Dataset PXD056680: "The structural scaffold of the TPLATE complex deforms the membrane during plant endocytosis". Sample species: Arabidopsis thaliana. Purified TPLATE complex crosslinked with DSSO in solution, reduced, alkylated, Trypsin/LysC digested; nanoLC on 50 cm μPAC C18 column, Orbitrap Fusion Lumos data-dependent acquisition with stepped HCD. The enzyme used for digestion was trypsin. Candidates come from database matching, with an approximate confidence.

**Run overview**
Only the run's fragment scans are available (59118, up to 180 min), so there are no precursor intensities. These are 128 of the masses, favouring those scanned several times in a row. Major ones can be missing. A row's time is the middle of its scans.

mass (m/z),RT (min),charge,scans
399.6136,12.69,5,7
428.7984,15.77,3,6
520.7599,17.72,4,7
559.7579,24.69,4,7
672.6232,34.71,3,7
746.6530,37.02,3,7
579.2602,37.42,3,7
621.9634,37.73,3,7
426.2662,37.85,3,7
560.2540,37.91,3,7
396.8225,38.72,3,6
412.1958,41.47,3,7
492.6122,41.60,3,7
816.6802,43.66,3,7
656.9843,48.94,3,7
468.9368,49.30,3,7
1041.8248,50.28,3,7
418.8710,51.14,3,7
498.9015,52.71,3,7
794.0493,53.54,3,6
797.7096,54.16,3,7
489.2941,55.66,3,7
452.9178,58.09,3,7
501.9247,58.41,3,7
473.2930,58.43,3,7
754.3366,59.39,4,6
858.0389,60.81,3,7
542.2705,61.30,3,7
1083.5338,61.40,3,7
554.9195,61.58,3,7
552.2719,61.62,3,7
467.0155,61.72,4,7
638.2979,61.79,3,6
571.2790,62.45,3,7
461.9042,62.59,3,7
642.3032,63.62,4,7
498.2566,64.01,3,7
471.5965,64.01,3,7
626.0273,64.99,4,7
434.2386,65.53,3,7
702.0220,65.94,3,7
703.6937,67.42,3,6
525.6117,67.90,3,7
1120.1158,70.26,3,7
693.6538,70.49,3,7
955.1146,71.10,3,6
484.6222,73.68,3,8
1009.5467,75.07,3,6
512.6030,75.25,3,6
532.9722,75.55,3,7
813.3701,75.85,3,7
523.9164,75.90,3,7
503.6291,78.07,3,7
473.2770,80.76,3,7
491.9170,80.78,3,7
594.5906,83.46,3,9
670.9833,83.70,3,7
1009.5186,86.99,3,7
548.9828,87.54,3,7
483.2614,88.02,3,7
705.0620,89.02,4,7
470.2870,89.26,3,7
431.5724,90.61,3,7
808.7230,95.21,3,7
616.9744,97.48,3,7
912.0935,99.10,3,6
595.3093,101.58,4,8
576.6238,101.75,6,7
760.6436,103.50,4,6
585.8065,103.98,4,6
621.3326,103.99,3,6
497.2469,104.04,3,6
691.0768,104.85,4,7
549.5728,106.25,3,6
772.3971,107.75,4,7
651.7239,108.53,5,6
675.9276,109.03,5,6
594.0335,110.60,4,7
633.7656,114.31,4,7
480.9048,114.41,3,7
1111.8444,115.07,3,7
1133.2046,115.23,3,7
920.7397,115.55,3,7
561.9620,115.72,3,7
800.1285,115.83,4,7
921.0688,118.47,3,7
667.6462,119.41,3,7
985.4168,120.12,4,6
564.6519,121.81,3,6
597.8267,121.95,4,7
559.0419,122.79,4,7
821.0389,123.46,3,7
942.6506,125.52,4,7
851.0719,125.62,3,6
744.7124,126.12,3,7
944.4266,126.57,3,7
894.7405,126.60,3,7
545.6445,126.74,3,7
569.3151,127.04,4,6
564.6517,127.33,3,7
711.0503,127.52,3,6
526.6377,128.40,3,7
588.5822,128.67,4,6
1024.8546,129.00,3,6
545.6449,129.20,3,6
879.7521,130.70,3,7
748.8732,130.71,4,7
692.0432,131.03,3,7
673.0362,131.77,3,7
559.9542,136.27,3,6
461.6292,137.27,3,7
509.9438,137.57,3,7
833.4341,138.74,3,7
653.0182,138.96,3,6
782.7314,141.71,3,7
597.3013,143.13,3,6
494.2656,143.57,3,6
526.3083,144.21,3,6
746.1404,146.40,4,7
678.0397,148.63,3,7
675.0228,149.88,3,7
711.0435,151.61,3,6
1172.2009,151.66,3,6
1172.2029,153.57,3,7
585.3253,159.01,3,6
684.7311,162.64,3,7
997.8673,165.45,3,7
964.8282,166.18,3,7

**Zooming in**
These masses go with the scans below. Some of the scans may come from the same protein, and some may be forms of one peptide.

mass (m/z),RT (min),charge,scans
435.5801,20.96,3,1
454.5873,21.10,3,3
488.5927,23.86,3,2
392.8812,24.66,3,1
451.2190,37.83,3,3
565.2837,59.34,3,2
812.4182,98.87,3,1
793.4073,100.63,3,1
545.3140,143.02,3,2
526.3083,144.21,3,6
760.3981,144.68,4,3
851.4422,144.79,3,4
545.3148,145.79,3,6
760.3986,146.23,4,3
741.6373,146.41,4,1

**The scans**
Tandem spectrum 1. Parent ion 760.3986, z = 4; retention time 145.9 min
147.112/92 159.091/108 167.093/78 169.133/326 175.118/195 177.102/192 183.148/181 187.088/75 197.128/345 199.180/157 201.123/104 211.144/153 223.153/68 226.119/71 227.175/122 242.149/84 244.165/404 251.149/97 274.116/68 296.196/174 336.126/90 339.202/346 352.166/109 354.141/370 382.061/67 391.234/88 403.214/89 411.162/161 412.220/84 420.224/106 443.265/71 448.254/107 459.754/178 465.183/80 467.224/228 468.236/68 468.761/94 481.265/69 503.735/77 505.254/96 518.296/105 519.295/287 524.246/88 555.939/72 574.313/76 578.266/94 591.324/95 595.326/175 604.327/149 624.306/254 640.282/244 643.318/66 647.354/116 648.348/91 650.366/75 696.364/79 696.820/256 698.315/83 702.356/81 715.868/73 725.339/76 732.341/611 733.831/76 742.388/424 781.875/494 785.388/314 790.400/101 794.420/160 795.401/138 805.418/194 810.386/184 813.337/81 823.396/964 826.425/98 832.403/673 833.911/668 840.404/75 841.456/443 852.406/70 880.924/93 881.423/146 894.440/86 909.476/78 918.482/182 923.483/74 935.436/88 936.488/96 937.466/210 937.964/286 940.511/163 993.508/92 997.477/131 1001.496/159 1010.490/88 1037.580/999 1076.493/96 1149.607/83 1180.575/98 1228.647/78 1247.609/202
Peptide matches:
1. SEH[Carbamidomethyl]ISSDTEVHLAVTPLQPVVFFGFPK (20%)
2. SEHISSD[Carbamidomethyl]TEVHLAVTPLQPVVFFGFPK (10%)
3. SEHISSDTEVH[Carbamidomethyl]LAVTPLQPVVFFGFPK (10%)
4. [Carbamidomethyl]-SEHISSDTEVHLAVTPLQPVVFFGFPK (5%)
Positional isomers that this scan does not fully resolve.
Annotation for the leading candidate: 147.11 (y(1)); 169.13 (internal-PV-CO); 183.15 (internal-PL-CO); 197.13 (internal-PV); 201.12 (internal-IS); 211.14 (internal-PL); 223.15 (internal-HL-CO); 226.12 (internal-QP); 242.15 (internal-LQ); 244.17 (y(2)); 251.15 (internal-HL); 296.20 (internal-PVV); 339.20 (internal-PLQ); 352.17 (internal-FFG); 391.23 (y(3)); 411.16 (b(3)); 443.27 (internal-PVVF); 448.25 (y(4)); 467.22 (internal-TEVH); 519.30 (y(9)++); 524.25 (b(4)); 595.33 (y(5)); 640.28 (b(11)++); 647.35 (internal-PVVFFG); 696.82 (b(12)++); 698.32 (b(6)); 732.34 (b(13)++); 742.39 (y(6)); 781.88 (b(14)++); 813.34 (b(7)); 823.40 (b(15)-H2O++); 832.40 (b(15)++); 841.46 (y(7)); 880.92 (b(16)++); 881.42 (b(16)++ 13C); 937.47 (b(17)++); 937.96 (b(17)++ 13C); 1001.50 (b(18)++); 1037.58 (y(9))

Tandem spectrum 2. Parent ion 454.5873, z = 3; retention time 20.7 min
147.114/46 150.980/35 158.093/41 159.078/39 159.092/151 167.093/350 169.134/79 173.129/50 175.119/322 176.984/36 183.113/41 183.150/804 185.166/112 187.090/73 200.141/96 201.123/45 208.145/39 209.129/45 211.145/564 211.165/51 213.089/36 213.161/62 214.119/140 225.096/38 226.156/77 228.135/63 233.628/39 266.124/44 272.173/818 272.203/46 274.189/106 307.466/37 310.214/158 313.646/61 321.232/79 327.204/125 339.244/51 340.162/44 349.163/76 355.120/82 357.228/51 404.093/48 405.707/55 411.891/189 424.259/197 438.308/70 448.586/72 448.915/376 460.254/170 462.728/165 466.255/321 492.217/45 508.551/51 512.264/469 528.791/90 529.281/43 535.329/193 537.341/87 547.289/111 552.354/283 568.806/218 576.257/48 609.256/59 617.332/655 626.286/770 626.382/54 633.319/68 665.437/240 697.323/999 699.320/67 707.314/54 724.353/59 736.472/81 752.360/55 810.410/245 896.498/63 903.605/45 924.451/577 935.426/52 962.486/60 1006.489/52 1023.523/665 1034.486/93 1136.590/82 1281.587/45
Peptide matches:
1. KPIVNIAC[Carbamidomethyl]H[Carbamidomethyl]PR (90%)
Annotation: 158.09 (y(1)-NH3); 175.12 (y(1)); 185.17 (internal-IV-CO); 200.14 (internal-NI-CO); 208.15 (b(2)-H2O); 209.13 (b(2)-NH3); 211.15 (b(4)-NH3++); 213.16 (internal-IV); 214.12 (internal-VN); 226.16 (b(2)); 228.14 (internal-NI); 233.63 (y(3)++); 272.17 (y(2)); 310.21 (internal-PIV); 313.65 (y(4)++); 321.23 (b(3)-H2O); 327.20 (internal-IVN); 339.24 (b(3)); 349.16 (y(5)++); 355.12 (internal-C[Carbamidomethyl]H[Carbamidomethyl]); 405.71 (y(6)++); 411.89 (y(10)+++); 424.26 (internal-PIVN); 438.31 (b(4)); 448.59 (precursor-H2O+++); 448.92 (precursor-NH3+++); 462.73 (y(7)++); 466.26 (y(3)); 512.26 (y(8)++); 535.33 (b(5)-NH3); 537.34 (internal-PIVNI); 552.35 (b(5)); 568.81 (y(9)++); 609.26 (y(4)-NH3); 617.33 (y(10)++); 626.29 (y(4)); 665.44 (b(6)); 697.32 (y(5)); 736.47 (b(7)); 810.41 (y(6)); 896.50 (b(8)); 924.45 (y(7)); 1006.49 (y(8)-NH3); 1023.52 (y(8))

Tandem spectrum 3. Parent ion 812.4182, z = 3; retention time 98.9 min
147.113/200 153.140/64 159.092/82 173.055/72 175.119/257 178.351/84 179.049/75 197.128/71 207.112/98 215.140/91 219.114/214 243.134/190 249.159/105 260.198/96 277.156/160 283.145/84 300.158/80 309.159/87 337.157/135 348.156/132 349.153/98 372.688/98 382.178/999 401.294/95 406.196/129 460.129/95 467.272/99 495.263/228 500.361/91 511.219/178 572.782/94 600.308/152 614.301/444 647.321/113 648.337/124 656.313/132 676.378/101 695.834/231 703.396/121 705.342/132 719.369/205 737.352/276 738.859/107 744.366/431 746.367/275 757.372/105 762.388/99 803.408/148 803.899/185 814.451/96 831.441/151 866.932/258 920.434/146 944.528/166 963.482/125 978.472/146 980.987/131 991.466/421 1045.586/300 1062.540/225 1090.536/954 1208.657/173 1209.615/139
Peptide matches:
1. AYNIH[Carbamidomethyl]TYAVHYTLQLDNTIK (70%)
Annotation: 147.11 (y(1)); 197.13 (internal-TL-H2O); 207.11 (a(2)); 215.14 (internal-TL); 260.20 (y(2)); 349.15 (b(3)); 614.30 (b(10)++); 656.31 (b(5)); 695.83 (b(11)++); 703.40 (y(6)); 737.35 (b(12)-H2O++); 746.37 (b(12)++); 757.37 (b(6)); 866.93 (b(14)++); 920.43 (b(7)); 944.53 (y(8)); 980.99 (b(16)++); 991.47 (b(8)); 1045.59 (y(9)); 1062.54 (a(9)); 1090.54 (b(9)); 1208.66 (y(10))

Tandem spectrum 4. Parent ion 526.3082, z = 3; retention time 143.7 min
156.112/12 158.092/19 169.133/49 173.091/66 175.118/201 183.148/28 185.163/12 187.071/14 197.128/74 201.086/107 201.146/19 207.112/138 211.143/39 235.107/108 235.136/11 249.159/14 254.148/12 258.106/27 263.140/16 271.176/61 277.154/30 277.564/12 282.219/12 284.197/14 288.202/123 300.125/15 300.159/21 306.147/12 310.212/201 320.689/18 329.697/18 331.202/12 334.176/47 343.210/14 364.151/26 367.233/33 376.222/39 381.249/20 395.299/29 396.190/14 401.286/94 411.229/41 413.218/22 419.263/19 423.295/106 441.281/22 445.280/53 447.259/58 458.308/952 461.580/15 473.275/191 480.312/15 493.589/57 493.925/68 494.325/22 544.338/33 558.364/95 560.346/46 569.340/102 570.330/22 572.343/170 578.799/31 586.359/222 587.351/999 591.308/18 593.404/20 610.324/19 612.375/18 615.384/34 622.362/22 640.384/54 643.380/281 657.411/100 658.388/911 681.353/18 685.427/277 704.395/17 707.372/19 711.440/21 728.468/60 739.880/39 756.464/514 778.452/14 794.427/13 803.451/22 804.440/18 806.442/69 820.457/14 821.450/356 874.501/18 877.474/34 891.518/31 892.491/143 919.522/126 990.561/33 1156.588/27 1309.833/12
Peptide matches:
1. LPVLYVAYAEGLIR (99%)
Annotation: 158.09 (y(1)-NH3); 169.13 (internal-PV-CO); 173.09 (internal-AE-CO); 175.12 (y(1)); 183.15 (a(2)); 187.07 (internal-EG); 197.13 (internal-PV); 201.09 (internal-AE); 201.15 (y(3)++); 207.11 (internal-AY-CO); 211.14 (b(2)); 235.11 (internal-AY); 249.16 (internal-LY-CO); 258.11 (internal-AEG); 263.14 (internal-YV); 271.18 (y(2)-NH3); 277.15 (internal-LY); 282.22 (a(3)); 284.20 (internal-GLI); 288.20 (y(2)); 306.15 (internal-AYA); 310.21 (b(3)); 320.69 (y(6)-H2O++); 329.70 (y(6)++); 334.18 (internal-YVA); 364.15 (internal-YAE); 376.22 (internal-VLY); 395.30 (a(4)); 401.29 (y(3)); 411.23 (y(7)++); 423.30 (b(4)); 441.28 (y(4)-NH3); 447.26 (internal-LYVA); 458.31 (y(4)); 473.28 (internal-PVLY); 558.36 (a(5)); 569.34 (y(5)-H2O); 572.34 (internal-PVLYV); 586.36 (b(5)); 587.35 (y(5)); 643.38 (internal-PVLYVA); 658.39 (y(6)); 685.43 (b(6)); 728.47 (a(7)); 756.46 (b(7)); 821.45 (y(7)); 892.49 (y(8)); 919.52 (b(8)); 990.56 (b(9))

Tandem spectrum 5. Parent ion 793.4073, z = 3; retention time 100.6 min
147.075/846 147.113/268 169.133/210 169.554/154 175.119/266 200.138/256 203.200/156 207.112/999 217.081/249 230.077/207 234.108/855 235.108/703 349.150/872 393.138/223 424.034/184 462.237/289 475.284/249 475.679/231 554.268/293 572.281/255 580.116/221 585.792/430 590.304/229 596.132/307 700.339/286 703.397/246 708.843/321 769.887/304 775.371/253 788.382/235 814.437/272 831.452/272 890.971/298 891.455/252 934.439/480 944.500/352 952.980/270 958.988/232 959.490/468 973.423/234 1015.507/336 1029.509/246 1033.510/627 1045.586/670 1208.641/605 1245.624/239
Peptide matches:
1. AYNIHTYAVHYTLQLDNTIK (99%)
Annotation: 147.11 (y(1)); 207.11 (a(2)); 230.08 (internal-DN); 235.11 (b(2)); 349.15 (b(3)); 462.24 (b(4)); 475.28 (y(4)); 585.79 (b(10)++); 700.34 (b(6)); 703.40 (y(6)); 708.84 (b(12)-H2O++); 814.44 (y(7)-NH3); 831.45 (y(7)); 934.44 (b(8)); 958.99 (y(16)++); 959.49 (y(16)++ 13C); 1015.51 (b(9)-H2O); 1033.51 (b(9)); 1045.59 (y(9)); 1208.64 (y(10))

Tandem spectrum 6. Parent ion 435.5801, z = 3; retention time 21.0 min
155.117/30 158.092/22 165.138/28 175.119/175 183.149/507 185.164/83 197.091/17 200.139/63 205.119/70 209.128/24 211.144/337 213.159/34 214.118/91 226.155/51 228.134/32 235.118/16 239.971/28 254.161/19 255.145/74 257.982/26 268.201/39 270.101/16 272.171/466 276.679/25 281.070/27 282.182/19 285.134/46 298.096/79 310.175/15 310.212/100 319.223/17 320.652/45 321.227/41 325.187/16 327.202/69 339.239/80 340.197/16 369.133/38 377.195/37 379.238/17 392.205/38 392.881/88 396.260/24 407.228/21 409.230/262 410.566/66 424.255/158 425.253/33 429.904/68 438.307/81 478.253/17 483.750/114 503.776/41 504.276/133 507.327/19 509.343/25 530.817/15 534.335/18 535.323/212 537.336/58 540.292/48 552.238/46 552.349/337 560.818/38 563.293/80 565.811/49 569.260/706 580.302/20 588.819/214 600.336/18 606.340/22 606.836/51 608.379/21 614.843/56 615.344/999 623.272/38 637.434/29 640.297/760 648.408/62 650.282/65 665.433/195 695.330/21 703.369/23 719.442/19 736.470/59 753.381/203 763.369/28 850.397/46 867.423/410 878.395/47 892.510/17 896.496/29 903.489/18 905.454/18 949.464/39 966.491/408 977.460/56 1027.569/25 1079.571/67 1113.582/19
Relative to scan 2, the neutral mass is about 57.02 Da lighter. Recurring here: that scan's b(3), b(4), b(5), b(6), b(7), b(8), y(1) and y(2). Moved by the same mass, divided by the ion's charge: that scan's y(3) to 409.23, y(3)++ to 205.12, y(4) to 569.26, y(4)++ to 285.13, y(5) to 640.30.
Peptide matches:
1. KPIVNIAC[Carbamidomethyl]HPR (99%)
Annotation: 158.09 (y(1)-NH3); 175.12 (y(1)); 185.16 (internal-IV-CO); 200.14 (internal-NI-CO); 205.12 (y(3)++); 209.13 (b(2)-NH3); 211.14 (b(4)-NH3++); 213.16 (internal-IV); 214.12 (internal-VN); 226.16 (b(2)); 228.13 (internal-NI); 235.12 (internal-HP); 254.16 (y(2)-H2O); 255.15 (y(2)-NH3); 270.10 (internal-C[Carbamidomethyl]H-CO); 272.17 (y(2)); 276.68 (b(5)++); 285.13 (y(4)++); 298.10 (internal-C[Carbamidomethyl]H); 310.21 (internal-PIV); 320.65 (y(5)++); 321.23 (b(3)-H2O); 327.20 (internal-IVN); 339.24 (b(3)); 369.13 (internal-AC[Carbamidomethyl]H); 377.20 (y(6)++); 392.21 (y(3)-NH3); 392.88 (y(10)+++); 409.23 (y(3)); 424.26 (internal-PIVN); 429.90 (precursor-NH3+++); 438.31 (b(4)); 483.75 (y(8)++); 534.34 (b(5)-H2O); 535.32 (b(5)-NH3); 537.34 (internal-PIVNI); 540.29 (y(9)++); 552.24 (y(4)-NH3); 552.35 (b(5)); 565.81 (b(10)++); 569.26 (y(4)); 580.30 (y(10)-NH3++); 588.82 (y(10)++); 608.38 (internal-PIVNIA); 623.27 (y(5)-NH3); 637.43 (a(6)); 640.30 (y(5)); 648.41 (b(6)-NH3); 665.43 (b(6)); 719.44 (b(7)-NH3); 736.47 (b(7)); 753.38 (y(6)); 850.40 (y(7)-NH3); 867.42 (y(7)); 896.50 (b(8)); 949.46 (y(8)-NH3); 966.49 (y(8)); 1079.57 (y(9)); 1113.58 (b(10)-NH3)

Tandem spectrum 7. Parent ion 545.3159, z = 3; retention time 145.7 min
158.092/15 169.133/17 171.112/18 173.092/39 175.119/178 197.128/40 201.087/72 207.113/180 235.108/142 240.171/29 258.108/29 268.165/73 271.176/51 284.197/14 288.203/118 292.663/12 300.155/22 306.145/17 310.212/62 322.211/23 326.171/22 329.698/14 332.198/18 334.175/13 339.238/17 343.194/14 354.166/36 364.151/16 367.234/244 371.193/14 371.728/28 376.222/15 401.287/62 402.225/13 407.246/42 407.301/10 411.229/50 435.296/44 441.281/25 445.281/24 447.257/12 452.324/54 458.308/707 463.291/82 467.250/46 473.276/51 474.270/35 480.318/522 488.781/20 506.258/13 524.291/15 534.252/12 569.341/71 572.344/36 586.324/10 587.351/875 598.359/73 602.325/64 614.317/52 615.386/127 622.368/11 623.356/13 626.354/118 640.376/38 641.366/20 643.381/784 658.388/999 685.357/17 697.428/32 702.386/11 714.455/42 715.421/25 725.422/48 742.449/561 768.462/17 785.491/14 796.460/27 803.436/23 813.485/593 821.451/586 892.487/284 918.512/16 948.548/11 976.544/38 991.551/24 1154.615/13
Against scan 4, this peptide measures about 57.02 Da heavier. Recurring here: that scan's y(3), y(4), y(5), y(6), y(6)++, y(7), y(7)++ and y(8). Shifted by that mass: that scan's b(2) to 268.17, b(3) to 367.23, b(4) to 480.32, b(5) to 643.38, b(6) to 742.45.
Peptide matches:
1. [Carbamidomethyl]-LPVLYVAYAEGLIR (85%)
Annotation: 158.09 (y(1)-NH3); 169.13 (internal-PV-CO); 171.11 (b(1)); 173.09 (internal-AE-CO); 175.12 (y(1)); 197.13 (internal-PV); 201.09 (internal-AE); 207.11 (internal-AY-CO); 235.11 (internal-AY); 240.17 (a(2)); 258.11 (internal-AEG); 268.17 (b(2)); 271.18 (y(2)-NH3); 284.20 (internal-GLI); 288.20 (y(2)); 300.16 (internal-EGL); 306.15 (internal-AYA); 310.21 (internal-PVL); 329.70 (y(6)++); 334.18 (internal-YVA); 339.24 (a(3)); 364.15 (internal-YAE); 367.23 (b(3)); 371.19 (internal-AEGL); 376.22 (internal-VLY); 401.29 (y(3)); 402.23 (y(7)-H2O++); 411.23 (y(7)++); 441.28 (y(4)-NH3); 447.26 (internal-LYVA); 452.32 (a(4)); 458.31 (y(4)); 473.28 (internal-PVLY); 480.32 (b(4)); 569.34 (y(5)-H2O); 572.34 (internal-PVLYV); 587.35 (y(5)); 615.39 (a(5)); 640.38 (y(6)-H2O); 641.37 (y(6)-NH3); 643.38 (b(5)); 658.39 (y(6)); 714.46 (a(6)); 742.45 (b(6)); 785.49 (a(7)); 803.44 (y(7)-H2O); 813.49 (b(7)); 821.45 (y(7)); 892.49 (y(8)); 948.55 (a(8)); 976.54 (b(8)); 991.55 (y(9)); 1154.62 (y(10))

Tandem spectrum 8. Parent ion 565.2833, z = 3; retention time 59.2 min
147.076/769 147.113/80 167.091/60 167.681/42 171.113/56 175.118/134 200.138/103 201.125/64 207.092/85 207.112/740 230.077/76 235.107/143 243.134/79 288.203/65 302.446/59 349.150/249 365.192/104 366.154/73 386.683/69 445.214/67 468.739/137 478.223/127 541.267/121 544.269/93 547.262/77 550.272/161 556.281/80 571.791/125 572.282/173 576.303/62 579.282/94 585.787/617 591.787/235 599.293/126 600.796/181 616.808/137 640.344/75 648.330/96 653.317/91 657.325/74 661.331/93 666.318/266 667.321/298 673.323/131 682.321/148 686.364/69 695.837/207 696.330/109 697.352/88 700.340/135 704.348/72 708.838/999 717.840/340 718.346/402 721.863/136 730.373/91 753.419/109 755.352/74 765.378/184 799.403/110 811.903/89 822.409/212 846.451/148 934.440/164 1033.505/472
Compared with scan 5, the neutral mass is about 684.37 Da lighter. Shared peaks include that scan's b(2), b(3), b(6), b(8), b(9) and b(10)++. Shifted by that mass, divided by the ion's charge: scan 5's y(7) to 147.08 (y(1) here), y(16)++ to 616.81 (y(10)++ here).
Peptide matches:
1. AYNIHTYAVHYTLQ (99%)
Annotation: 147.08 (y(1)); 171.11 (internal-AV); 207.11 (a(2)); 235.11 (b(2)); 243.13 (y(2)-NH3); 349.15 (b(3)); 365.19 (internal-NIH); 445.21 (b(4)-NH3); 585.79 (b(10)++); 599.29 (b(5)); 616.81 (y(10)++); 661.33 (y(5)); 667.32 (b(11)++); 682.32 (b(6)-H2O); 700.34 (b(6)); 708.84 (b(12)-H2O++); 717.84 (b(12)++); 718.35 (b(12)++ 13C); 721.86 (y(12)-NH3++); 730.37 (y(12)++); 765.38 (b(13)-H2O++); 811.90 (y(13)++); 934.44 (b(8)); 1033.51 (b(9))

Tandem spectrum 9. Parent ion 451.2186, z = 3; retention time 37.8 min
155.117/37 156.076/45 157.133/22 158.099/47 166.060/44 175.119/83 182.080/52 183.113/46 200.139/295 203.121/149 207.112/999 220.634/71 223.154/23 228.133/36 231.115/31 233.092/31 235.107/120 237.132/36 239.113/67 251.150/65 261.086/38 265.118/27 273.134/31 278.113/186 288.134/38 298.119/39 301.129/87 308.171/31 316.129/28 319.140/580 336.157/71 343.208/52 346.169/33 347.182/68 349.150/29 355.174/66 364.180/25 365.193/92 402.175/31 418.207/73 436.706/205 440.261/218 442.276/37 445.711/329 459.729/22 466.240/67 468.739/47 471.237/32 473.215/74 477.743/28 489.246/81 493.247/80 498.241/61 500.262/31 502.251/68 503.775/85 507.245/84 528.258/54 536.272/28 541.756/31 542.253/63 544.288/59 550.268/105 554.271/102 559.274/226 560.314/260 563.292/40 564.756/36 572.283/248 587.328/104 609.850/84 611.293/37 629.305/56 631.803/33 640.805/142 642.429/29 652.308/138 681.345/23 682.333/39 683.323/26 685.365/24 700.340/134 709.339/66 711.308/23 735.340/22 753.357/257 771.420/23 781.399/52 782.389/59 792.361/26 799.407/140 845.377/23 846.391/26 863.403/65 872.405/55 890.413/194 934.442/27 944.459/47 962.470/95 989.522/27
Compared with scan 8, this peptide measures about 342.19 Da lighter. Shared peaks include scan 8's b(2), b(3), b(6) and b(8). Moved by the same mass, divided by the ion's charge: scan 8's y(5) to 319.14 (y(2) here), y(10)++ to 445.71 (y(7)++ here), y(12)++ to 559.27 (y(9)++ here), y(13)++ to 640.81 (y(10)++ here).
Peptide matches:
1. AYNIHTYAVHY (99%)
Annotation: 182.08 (y(1)); 200.14 (internal-NI-CO); 207.11 (a(2)); 223.15 (internal-IH-CO); 228.13 (internal-NI); 235.11 (b(2)); 239.11 (internal-HT); 251.15 (internal-IH); 265.12 (internal-TY); 278.11 (internal-YN); 301.13 (y(2)-H2O); 308.17 (internal-AVH); 319.14 (y(2)); 336.16 (internal-TYA); 349.15 (b(3)); 365.19 (internal-NIH); 402.18 (internal-HTY); 418.21 (y(3)); 436.71 (y(7)-H2O++); 445.71 (y(7)++); 466.24 (internal-NIHT); 471.24 (y(4)-H2O); 473.22 (internal-HTYA); 489.25 (y(4)); 493.25 (y(8)-H2O++); 502.25 (y(8)++); 528.26 (internal-YNIH); 550.27 (y(9)-H2O++); 559.27 (y(9)++); 631.80 (y(10)-H2O++); 640.81 (y(10)++); 652.31 (y(5)); 682.33 (b(6)-H2O); 700.34 (b(6)); 735.34 (y(6)-H2O); 753.36 (y(6)); 863.40 (b(7)); 872.41 (y(7)-H2O); 890.41 (y(7)); 934.44 (b(8))

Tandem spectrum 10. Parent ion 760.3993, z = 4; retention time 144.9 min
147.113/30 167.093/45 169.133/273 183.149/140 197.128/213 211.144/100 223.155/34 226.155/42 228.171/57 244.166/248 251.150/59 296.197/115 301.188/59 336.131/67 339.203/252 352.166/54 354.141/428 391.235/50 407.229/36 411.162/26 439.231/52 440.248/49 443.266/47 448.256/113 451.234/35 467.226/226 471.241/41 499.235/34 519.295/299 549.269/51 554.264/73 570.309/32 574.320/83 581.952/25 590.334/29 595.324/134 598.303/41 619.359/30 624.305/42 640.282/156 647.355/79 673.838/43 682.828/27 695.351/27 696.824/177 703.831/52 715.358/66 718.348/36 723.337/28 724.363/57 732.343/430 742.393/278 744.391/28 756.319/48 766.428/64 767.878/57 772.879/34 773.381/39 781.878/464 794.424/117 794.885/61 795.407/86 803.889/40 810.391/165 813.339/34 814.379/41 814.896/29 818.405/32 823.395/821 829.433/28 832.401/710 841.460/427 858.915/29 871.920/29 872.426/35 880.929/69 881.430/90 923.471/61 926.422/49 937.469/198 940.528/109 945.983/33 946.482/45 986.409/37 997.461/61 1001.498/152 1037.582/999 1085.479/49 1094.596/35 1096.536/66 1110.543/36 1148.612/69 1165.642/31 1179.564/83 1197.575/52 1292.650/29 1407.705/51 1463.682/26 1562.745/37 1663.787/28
Peptide matches:
1. SEHISSDTEVH[Carbamidomethyl]LAVTPLQPVVFFGFPK (90%)
Annotation: 147.11 (y(1)); 169.13 (internal-PV-CO); 183.15 (internal-PL-CO); 197.13 (internal-PV); 211.14 (internal-PL); 223.16 (internal-HI-CO); 226.16 (y(2)-H2O); 244.17 (y(2)); 251.15 (internal-HI); 296.20 (internal-PVV); 336.13 (b(3)-H2O); 339.20 (internal-PLQ); 352.17 (internal-FFG); 354.14 (b(3)); 391.24 (y(3)); 439.23 (a(4)); 440.25 (internal-TPLQ); 443.27 (internal-PVVF); 448.26 (y(4)); 451.23 (internal-VFFG); 467.23 (b(4)); 499.24 (internal-FFGF); 519.30 (y(9)++); 590.33 (internal-PVVFF); 595.32 (y(5)); 640.28 (b(11)++); 647.36 (internal-PVVFFG); 696.82 (b(12)++); 723.34 (b(13)-H2O++); 732.34 (b(13)++); 742.39 (y(6)); 756.32 (b(7)); 772.88 (b(14)-H2O++); 773.38 (b(14)-H2O++ 13C); 781.88 (b(14)++); 823.40 (b(15)-H2O++); 832.40 (b(15)++); 841.46 (y(7)); 871.92 (b(16)-H2O++); 872.43 (b(16)-H2O++ 13C); 880.93 (b(16)++); 881.43 (b(16)++ 13C); 937.47 (b(17)++); 940.53 (y(8)); 986.41 (b(9)); 1001.50 (b(18)++); 1037.58 (y(9)); 1085.48 (b(10)); 1148.61 (y(10)-NH3); 1165.64 (y(10)); 1463.68 (b(13)); 1562.75 (b(14)); 1663.79 (b(15))

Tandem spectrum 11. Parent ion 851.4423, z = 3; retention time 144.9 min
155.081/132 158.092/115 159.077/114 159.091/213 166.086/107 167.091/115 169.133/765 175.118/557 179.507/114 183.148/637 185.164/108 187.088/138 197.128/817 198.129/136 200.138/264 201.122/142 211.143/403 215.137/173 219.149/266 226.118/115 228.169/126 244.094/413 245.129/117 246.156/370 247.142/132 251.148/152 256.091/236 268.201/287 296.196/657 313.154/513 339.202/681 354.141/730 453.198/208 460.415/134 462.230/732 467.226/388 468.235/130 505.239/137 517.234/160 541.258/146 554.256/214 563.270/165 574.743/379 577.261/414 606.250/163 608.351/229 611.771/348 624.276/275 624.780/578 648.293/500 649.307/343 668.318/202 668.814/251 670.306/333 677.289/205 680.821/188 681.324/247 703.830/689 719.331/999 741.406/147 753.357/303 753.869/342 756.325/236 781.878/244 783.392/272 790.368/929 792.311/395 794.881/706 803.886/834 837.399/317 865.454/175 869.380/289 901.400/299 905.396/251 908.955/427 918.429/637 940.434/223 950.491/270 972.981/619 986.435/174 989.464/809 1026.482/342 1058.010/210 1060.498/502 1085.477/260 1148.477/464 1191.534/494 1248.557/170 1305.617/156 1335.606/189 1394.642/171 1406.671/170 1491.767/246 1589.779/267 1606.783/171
Compared with scan 10, the neutral mass is about 486.26 Da lighter. The peaks in common include that scan's b(3), b(4), b(7) and b(10).
Peptide matches:
1. SEHISSDTEVHLAVTPLQPVVFF (99%)
Annotation: 166.09 (y(1)); 296.20 (internal-PVV); 313.15 (y(2)); 339.20 (internal-PLQ); 354.14 (b(3)); 467.23 (b(4)); 554.26 (b(5)); 608.35 (y(5)); 611.77 (b(11)++); 668.32 (b(12)++); 668.81 (b(12)++ 13C); 703.83 (b(13)++); 753.36 (b(14)++); 756.33 (b(7)); 794.88 (b(15)-H2O++); 803.89 (b(15)++); 908.96 (b(17)++); 972.98 (b(18)++); 1085.48 (b(10)); 1335.61 (b(12)); 1406.67 (b(13)); 1606.78 (b(15))

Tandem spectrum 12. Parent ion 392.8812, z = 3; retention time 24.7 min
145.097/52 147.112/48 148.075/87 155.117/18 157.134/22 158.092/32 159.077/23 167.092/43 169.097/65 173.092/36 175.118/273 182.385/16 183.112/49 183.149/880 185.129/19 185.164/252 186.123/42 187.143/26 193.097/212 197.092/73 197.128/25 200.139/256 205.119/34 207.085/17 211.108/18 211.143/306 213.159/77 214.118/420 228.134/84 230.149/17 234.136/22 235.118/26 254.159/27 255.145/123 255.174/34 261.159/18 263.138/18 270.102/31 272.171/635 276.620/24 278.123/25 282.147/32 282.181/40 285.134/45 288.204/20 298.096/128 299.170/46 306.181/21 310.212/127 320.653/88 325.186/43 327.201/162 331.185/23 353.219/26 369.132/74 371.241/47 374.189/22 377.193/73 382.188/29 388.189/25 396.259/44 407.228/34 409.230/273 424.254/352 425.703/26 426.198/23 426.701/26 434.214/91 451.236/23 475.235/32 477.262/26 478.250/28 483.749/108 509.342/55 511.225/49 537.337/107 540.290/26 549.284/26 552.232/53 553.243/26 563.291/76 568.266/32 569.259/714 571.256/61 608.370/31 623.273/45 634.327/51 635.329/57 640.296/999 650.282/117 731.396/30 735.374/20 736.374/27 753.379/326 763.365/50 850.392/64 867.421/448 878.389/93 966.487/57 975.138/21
Compared with scan 6, this peptide measures about 128.10 Da lighter. Recurring here: scan 6's y(5), y(5)++, y(6), y(6)++, y(7), y(8), y(8)++ and y(9)++. Shifted by that mass: that scan's b(3) to 211.14 (b(2) here), b(4) to 310.21 (b(3) here), b(5) to 424.25 (b(4) here), b(6) to 537.34 (b(5) here), b(7) to 608.37 (b(6) here).
Peptide matches:
1. PIVNIAC[Carbamidomethyl]HPR (99%)
Annotation: 157.13 (internal-IA-CO); 158.09 (y(1)-NH3); 175.12 (y(1)); 183.15 (a(2)); 185.13 (internal-IA); 185.16 (internal-IV-CO); 186.12 (internal-VN-CO); 200.14 (internal-NI-CO); 205.12 (y(3)++); 211.14 (b(2)); 213.16 (internal-IV); 214.12 (internal-VN); 228.13 (internal-NI); 235.12 (internal-HP); 254.16 (y(2)-H2O); 255.15 (y(2)-NH3); 270.10 (internal-C[Carbamidomethyl]H-CO); 272.17 (y(2)); 276.62 (y(4)-NH3++); 285.13 (y(4)++); 298.10 (internal-C[Carbamidomethyl]H); 299.17 (internal-NIA); 310.21 (b(3)); 320.65 (y(5)++); 327.20 (internal-IVN); 369.13 (internal-AC[Carbamidomethyl]H); 377.19 (y(6)++); 396.26 (a(4)); 407.23 (b(4)-NH3); 409.23 (y(3)); 424.25 (b(4)); 425.70 (y(7)-NH3++); 434.21 (y(7)++); 475.24 (y(8)-NH3++); 483.75 (y(8)++); 509.34 (a(5)); 537.34 (b(5)); 540.29 (y(9)++); 552.23 (y(4)-NH3); 569.26 (y(4)); 608.37 (b(6)); 623.27 (y(5)-NH3); 640.30 (y(5)); 753.38 (y(6)); 850.39 (y(7)-NH3); 867.42 (y(7)); 966.49 (y(8))

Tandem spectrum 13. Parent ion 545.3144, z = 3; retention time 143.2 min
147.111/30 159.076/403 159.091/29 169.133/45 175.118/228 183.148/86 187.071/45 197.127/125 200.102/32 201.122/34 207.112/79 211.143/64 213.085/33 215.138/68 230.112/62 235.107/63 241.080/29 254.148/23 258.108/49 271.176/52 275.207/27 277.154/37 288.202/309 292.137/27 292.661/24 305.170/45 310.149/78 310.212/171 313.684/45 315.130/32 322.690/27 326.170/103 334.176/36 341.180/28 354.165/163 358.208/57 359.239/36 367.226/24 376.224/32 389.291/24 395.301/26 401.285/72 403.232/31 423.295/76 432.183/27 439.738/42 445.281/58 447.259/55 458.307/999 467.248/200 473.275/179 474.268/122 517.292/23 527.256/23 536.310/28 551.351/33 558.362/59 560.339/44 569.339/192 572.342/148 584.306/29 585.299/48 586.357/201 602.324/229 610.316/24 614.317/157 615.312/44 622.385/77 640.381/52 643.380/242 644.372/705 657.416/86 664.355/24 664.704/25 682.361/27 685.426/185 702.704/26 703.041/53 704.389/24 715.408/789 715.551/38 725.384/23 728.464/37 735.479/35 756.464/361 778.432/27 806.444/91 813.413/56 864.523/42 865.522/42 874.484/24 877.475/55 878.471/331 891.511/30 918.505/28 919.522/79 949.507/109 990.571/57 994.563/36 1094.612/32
Same precursor as scan 7, but 3 min earlier. A modification may sit on another residue here, which would move the fragments between the two sites. The peaks in common include that scan's y(1), y(2), y(3) and y(4).
Peptide matches:
1. LPVLYVAYAE[Carbamidomethyl]GLIR (90%)
Annotation: 169.13 (internal-PV-CO); 175.12 (y(1)); 183.15 (a(2)); 197.13 (internal-PV); 207.11 (internal-AY-CO); 211.14 (b(2)); 230.11 (internal-AE[Carbamidomethyl]-CO); 235.11 (internal-AY); 258.11 (internal-AE[Carbamidomethyl]); 271.18 (y(2)-NH3); 277.15 (internal-LY); 288.20 (y(2)); 310.21 (b(3)); 313.68 (y(5)-H2O++); 315.13 (internal-AE[Carbamidomethyl]G); 322.69 (y(5)++); 334.18 (internal-YVA); 358.21 (y(6)++); 376.22 (internal-VLY); 395.30 (a(4)); 401.29 (y(3)); 423.30 (b(4)); 439.74 (y(7)++); 447.26 (internal-LYVA); 458.31 (y(4)); 473.28 (internal-PVLY); 558.36 (a(5)); 572.34 (internal-PVLYV); 586.36 (b(5)); 643.38 (internal-PVLYVA); 644.37 (y(5)); 685.43 (b(6)); 715.41 (y(6)); 728.46 (a(7)); 756.46 (b(7)); 878.47 (y(7)); 919.52 (b(8)); 949.51 (y(8)); 990.57 (b(9))

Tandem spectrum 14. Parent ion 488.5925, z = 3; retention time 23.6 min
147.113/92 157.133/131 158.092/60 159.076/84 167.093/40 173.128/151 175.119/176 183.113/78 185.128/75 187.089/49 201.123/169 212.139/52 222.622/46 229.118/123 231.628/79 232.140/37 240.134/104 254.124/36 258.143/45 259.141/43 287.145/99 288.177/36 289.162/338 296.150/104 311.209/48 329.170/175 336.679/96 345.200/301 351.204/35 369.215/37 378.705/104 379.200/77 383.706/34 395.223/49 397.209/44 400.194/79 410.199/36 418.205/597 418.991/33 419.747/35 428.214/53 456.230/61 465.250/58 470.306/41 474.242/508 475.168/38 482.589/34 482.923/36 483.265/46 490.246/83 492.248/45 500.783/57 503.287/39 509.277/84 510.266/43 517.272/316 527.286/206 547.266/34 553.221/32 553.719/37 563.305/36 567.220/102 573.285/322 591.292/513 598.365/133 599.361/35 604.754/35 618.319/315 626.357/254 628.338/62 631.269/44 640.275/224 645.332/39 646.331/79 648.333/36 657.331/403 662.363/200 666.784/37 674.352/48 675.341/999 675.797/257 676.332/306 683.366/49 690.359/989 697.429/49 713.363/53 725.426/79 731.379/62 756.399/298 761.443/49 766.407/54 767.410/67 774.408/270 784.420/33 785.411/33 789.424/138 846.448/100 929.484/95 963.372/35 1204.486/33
Peptide matches:
1. RM[Oxidation]SVTVVGTVEGGR (99%)
Annotation: 158.09 (y(1)-NH3); 159.08 (internal-GT); 173.13 (internal-VT-CO); 175.12 (y(1)); 183.11 (internal-VT-H2O); 187.09 (b(3)-H2O++); 201.12 (internal-VT); 229.12 (internal-VE); 232.14 (y(2)); 240.13 (internal-VGT-H2O); 258.14 (internal-VGT); 259.14 (y(5)++); 287.15 (b(5)-H2O++); 289.16 (y(3)); 296.15 (b(5)++); 329.17 (y(7)-H2O++); 336.68 (b(6)-H2O++); 378.71 (y(8)-H2O++); 400.19 (y(4)-H2O); 418.21 (y(4)); 465.25 (b(9)-H2O++); 482.59 (precursor-H2O+++); 482.92 (precursor-NH3+++); 490.25 (b(4)); 517.27 (y(5)); 573.29 (b(5)-H2O); 591.29 (b(5)); 618.32 (y(6)); 626.36 (b(6)-CH4SO); 645.33 (b(13)++); 657.33 (y(7)-H2O); 662.36 (a(6)); 675.34 (y(7)); 690.36 (b(6)); 725.43 (b(7)-CH4SO); 756.40 (y(8)-H2O); 774.41 (y(8)); 789.42 (b(7)); 846.45 (b(8)); 929.48 (b(9)-H2O)

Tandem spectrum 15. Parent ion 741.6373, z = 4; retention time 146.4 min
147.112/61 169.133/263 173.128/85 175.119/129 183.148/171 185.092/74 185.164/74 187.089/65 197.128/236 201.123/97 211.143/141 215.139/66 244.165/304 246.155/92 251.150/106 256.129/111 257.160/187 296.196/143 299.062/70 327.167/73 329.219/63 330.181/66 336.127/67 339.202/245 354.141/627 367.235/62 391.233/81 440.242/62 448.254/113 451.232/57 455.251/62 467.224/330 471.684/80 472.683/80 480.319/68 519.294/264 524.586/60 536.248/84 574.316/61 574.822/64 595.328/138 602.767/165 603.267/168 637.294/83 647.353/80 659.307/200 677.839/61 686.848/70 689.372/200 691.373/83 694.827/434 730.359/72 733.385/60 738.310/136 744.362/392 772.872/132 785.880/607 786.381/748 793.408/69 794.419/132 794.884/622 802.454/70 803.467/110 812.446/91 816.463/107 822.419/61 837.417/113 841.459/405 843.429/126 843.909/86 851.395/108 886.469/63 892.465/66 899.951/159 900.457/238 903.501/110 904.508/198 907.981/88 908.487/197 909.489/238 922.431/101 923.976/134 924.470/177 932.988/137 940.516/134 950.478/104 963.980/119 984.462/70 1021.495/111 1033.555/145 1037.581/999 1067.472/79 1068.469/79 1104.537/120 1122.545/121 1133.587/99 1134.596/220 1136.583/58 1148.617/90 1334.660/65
Peptide matches:
1. SEHISSD[Dehydrated]TEVHLAVTPLQPVVFFGFPK (40%)
2. SEHIS[Dehydrated]SDTEVHLAVTPLQPVVFFGFPK (20%)
3. SEHISS[Dehydrated]DTEVHLAVTPLQPVVFFGFPK (15%)
4. SEHISSDT[Dehydrated]EVHLAVTPLQPVVFFGFPK (5%)
Positional isomers that this scan does not fully resolve.
Annotation for the leading candidate: 147.11 (y(1)); 169.13 (internal-PV-CO); 173.13 (internal-IS-CO); 183.15 (internal-PL-CO); 197.13 (internal-PV); 201.12 (internal-IS); 211.14 (internal-PL); 244.17 (y(2)); 251.15 (internal-HI); 296.20 (internal-PVV); 336.13 (b(3)-H2O); 339.20 (internal-PLQ); 354.14 (b(3)); 391.23 (y(3)); 448.25 (y(4)); 451.23 (internal-VFFG); 467.22 (b(4)); 519.29 (y(9)++); 536.25 (b(5)-H2O); 595.33 (y(5)); 602.77 (b(11)++); 603.27 (b(11)++ 13C); 647.35 (internal-PVVFFG); 659.31 (b(12)++); 694.83 (b(13)++); 738.31 (b(7)); 744.36 (b(14)++); 785.88 (b(15)-H2O++); 786.38 (b(15)-H2O++ 13C); 794.88 (b(15)++); 841.46 (y(7)); 899.95 (b(17)++); 900.46 (b(17)++ 13C); 940.52 (y(8)); 963.98 (b(18)++); 1037.58 (y(9)); 1067.47 (b(10)); 1068.47 (b(10) 13C); 1148.62 (y(10)-NH3)

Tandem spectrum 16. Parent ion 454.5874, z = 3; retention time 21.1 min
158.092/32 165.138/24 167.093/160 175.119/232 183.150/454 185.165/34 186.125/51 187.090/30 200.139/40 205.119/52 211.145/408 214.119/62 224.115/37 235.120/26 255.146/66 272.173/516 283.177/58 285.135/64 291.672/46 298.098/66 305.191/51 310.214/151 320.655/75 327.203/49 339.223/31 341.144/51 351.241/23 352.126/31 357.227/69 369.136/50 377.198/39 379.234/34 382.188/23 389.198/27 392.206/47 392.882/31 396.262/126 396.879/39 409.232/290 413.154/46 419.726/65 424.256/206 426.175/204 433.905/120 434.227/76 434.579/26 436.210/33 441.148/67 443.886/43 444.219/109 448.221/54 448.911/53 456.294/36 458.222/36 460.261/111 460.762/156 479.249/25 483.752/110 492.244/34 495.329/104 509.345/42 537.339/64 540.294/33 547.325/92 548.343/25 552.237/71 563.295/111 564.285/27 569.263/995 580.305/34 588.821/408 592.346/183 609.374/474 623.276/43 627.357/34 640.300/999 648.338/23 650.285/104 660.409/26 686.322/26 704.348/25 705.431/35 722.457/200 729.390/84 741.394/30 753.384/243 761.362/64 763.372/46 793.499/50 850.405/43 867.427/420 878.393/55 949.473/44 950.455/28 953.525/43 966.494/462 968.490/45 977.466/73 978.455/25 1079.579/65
Compared with scan 6, the neutral mass is about 57.02 Da heavier. Shared peaks include scan 6's y(6)++, y(7), y(8), y(8)++, y(9), y(9)++, y(10)++ and y(10)+++. Moved by the same mass, divided by the ion's charge: scan 6's b(2) to 283.18, b(3) to 396.26, b(4) to 495.33, b(5) to 609.37, b(5)++ to 305.19.
Peptide matches:
1. [Carbamidomethyl]-KPIVNIAC[Carbamidomethyl]HPR (85%)
2. K[Carbamidomethyl]PIVNIAC[Carbamidomethyl]HPR (5%)
Positional isomers that this scan does not fully resolve.
Annotation for the leading candidate: 158.09 (y(1)-NH3); 175.12 (y(1)); 183.15 (internal-PI-CO); 186.13 (b(1)); 205.12 (y(3)++); 211.15 (internal-PI); 214.12 (internal-VN); 235.12 (internal-HP); 255.15 (y(2)-NH3); 272.17 (y(2)); 283.18 (b(2)); 285.14 (y(4)++); 298.10 (internal-C[Carbamidomethyl]H); 305.19 (b(5)++); 310.21 (internal-PIV); 320.66 (y(5)++); 327.20 (internal-IVN); 369.14 (internal-AC[Carbamidomethyl]H); 377.20 (y(6)++); 379.23 (b(3)-NH3); 392.21 (y(3)-NH3); 392.88 (y(10)+++); 396.26 (b(3)); 409.23 (y(3)); 424.26 (internal-PIVN); 448.91 (precursor-NH3+++); 483.75 (y(8)++); 495.33 (b(4)); 537.34 (internal-PIVNI); 540.29 (y(9)++); 552.24 (y(4)-NH3); 569.26 (y(4)); 580.31 (y(10)-NH3++); 588.82 (y(10)++); 592.35 (b(5)-NH3); 609.37 (b(5)); 623.28 (y(5)-NH3); 640.30 (y(5)); 705.43 (b(6)-NH3); 722.46 (b(6)); 753.38 (y(6)); 793.50 (b(7)); 850.41 (y(7)-NH3); 867.43 (y(7)); 949.47 (y(8)-NH3); 953.53 (b(8)); 966.49 (y(8)); 1079.58 (y(9))

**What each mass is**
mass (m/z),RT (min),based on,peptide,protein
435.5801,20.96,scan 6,KPIVNIAC[Carbamidomethyl]HPR,Transducin/WD40 repeat-like superfamily protein (A0A654FHP1)
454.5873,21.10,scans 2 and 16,KPIVNIAC[Carbamidomethyl]H[Carbamidomethyl]PR,Transducin/WD40 repeat-like superfamily protein (A0A654FHP1)
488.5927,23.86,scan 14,RM[Oxidation]SVTVVGTVEGGR,Transducin/WD40 repeat-like superfamily protein (A0A654FHP1)
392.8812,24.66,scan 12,PIVNIAC[Carbamidomethyl]HPR,Transducin/WD40 repeat-like superfamily protein (A0A654FHP1)
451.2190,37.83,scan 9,AYNIHTYAVHY,Transducin/WD40 repeat-like superfamily protein (A0A654FHP1)
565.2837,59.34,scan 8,AYNIHTYAVHYTLQ,Transducin/WD40 repeat-like superfamily protein (A0A654FHP1)
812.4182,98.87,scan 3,AYNIH[Carbamidomethyl]TYAVHYTLQLDNTIK (uncertain),"Transducin/WD40 repeat-like superfamily protein (A0A654FHP1), if the peptide is right"
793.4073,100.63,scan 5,AYNIHTYAVHYTLQLDNTIK,Transducin/WD40 repeat-like superfamily protein (A0A654FHP1)
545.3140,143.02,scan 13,LPVLYVAYAE[Carbamidomethyl]GLIR,Transducin/WD40 repeat-like superfamily protein (A0A654FHP1)
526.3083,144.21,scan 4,LPVLYVAYAEGLIR,Transducin/WD40 repeat-like superfamily protein (A0A654FHP1)
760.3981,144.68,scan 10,SEHISSDTEVH[Carbamidomethyl]LAVTPLQPVVFFGFPK,Transducin/WD40 repeat-like superfamily protein (A0A654FHP1)
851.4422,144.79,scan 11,SEHISSDTEVHLAVTPLQPVVFF,Transducin/WD40 repeat-like superfamily protein (A0A654FHP1)
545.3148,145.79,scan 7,[Carbamidomethyl]-LPVLYVAYAEGLIR,Transducin/WD40 repeat-like superfamily protein (A0A654FHP1)
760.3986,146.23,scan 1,SEH[Carbamidomethyl]ISSDTEVHLAVTPLQPVVFFGFPK (only a guess),"Transducin/WD40 repeat-like superfamily protein (A0A654FHP1), if the peptide is right"
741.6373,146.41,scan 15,SEHISSD[Dehydrated]TEVHLAVTPLQPVVFFGFPK (site uncertain),Transducin/WD40 repeat-like superfamily protein (A0A654FHP1)

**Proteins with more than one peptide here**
- Scans 2, 4, 5, 6, 7, 8, 9, 10, 11, 12, 13, 14, 15 and 16: 9 peptides of Transducin/WD40 repeat-like superfamily protein (AN1_LOCUS15418, A0A654FHP1). These scans cover residues 106-146 and 157-201 of its 1584 residues. Scans 1 and 3 may belong here too.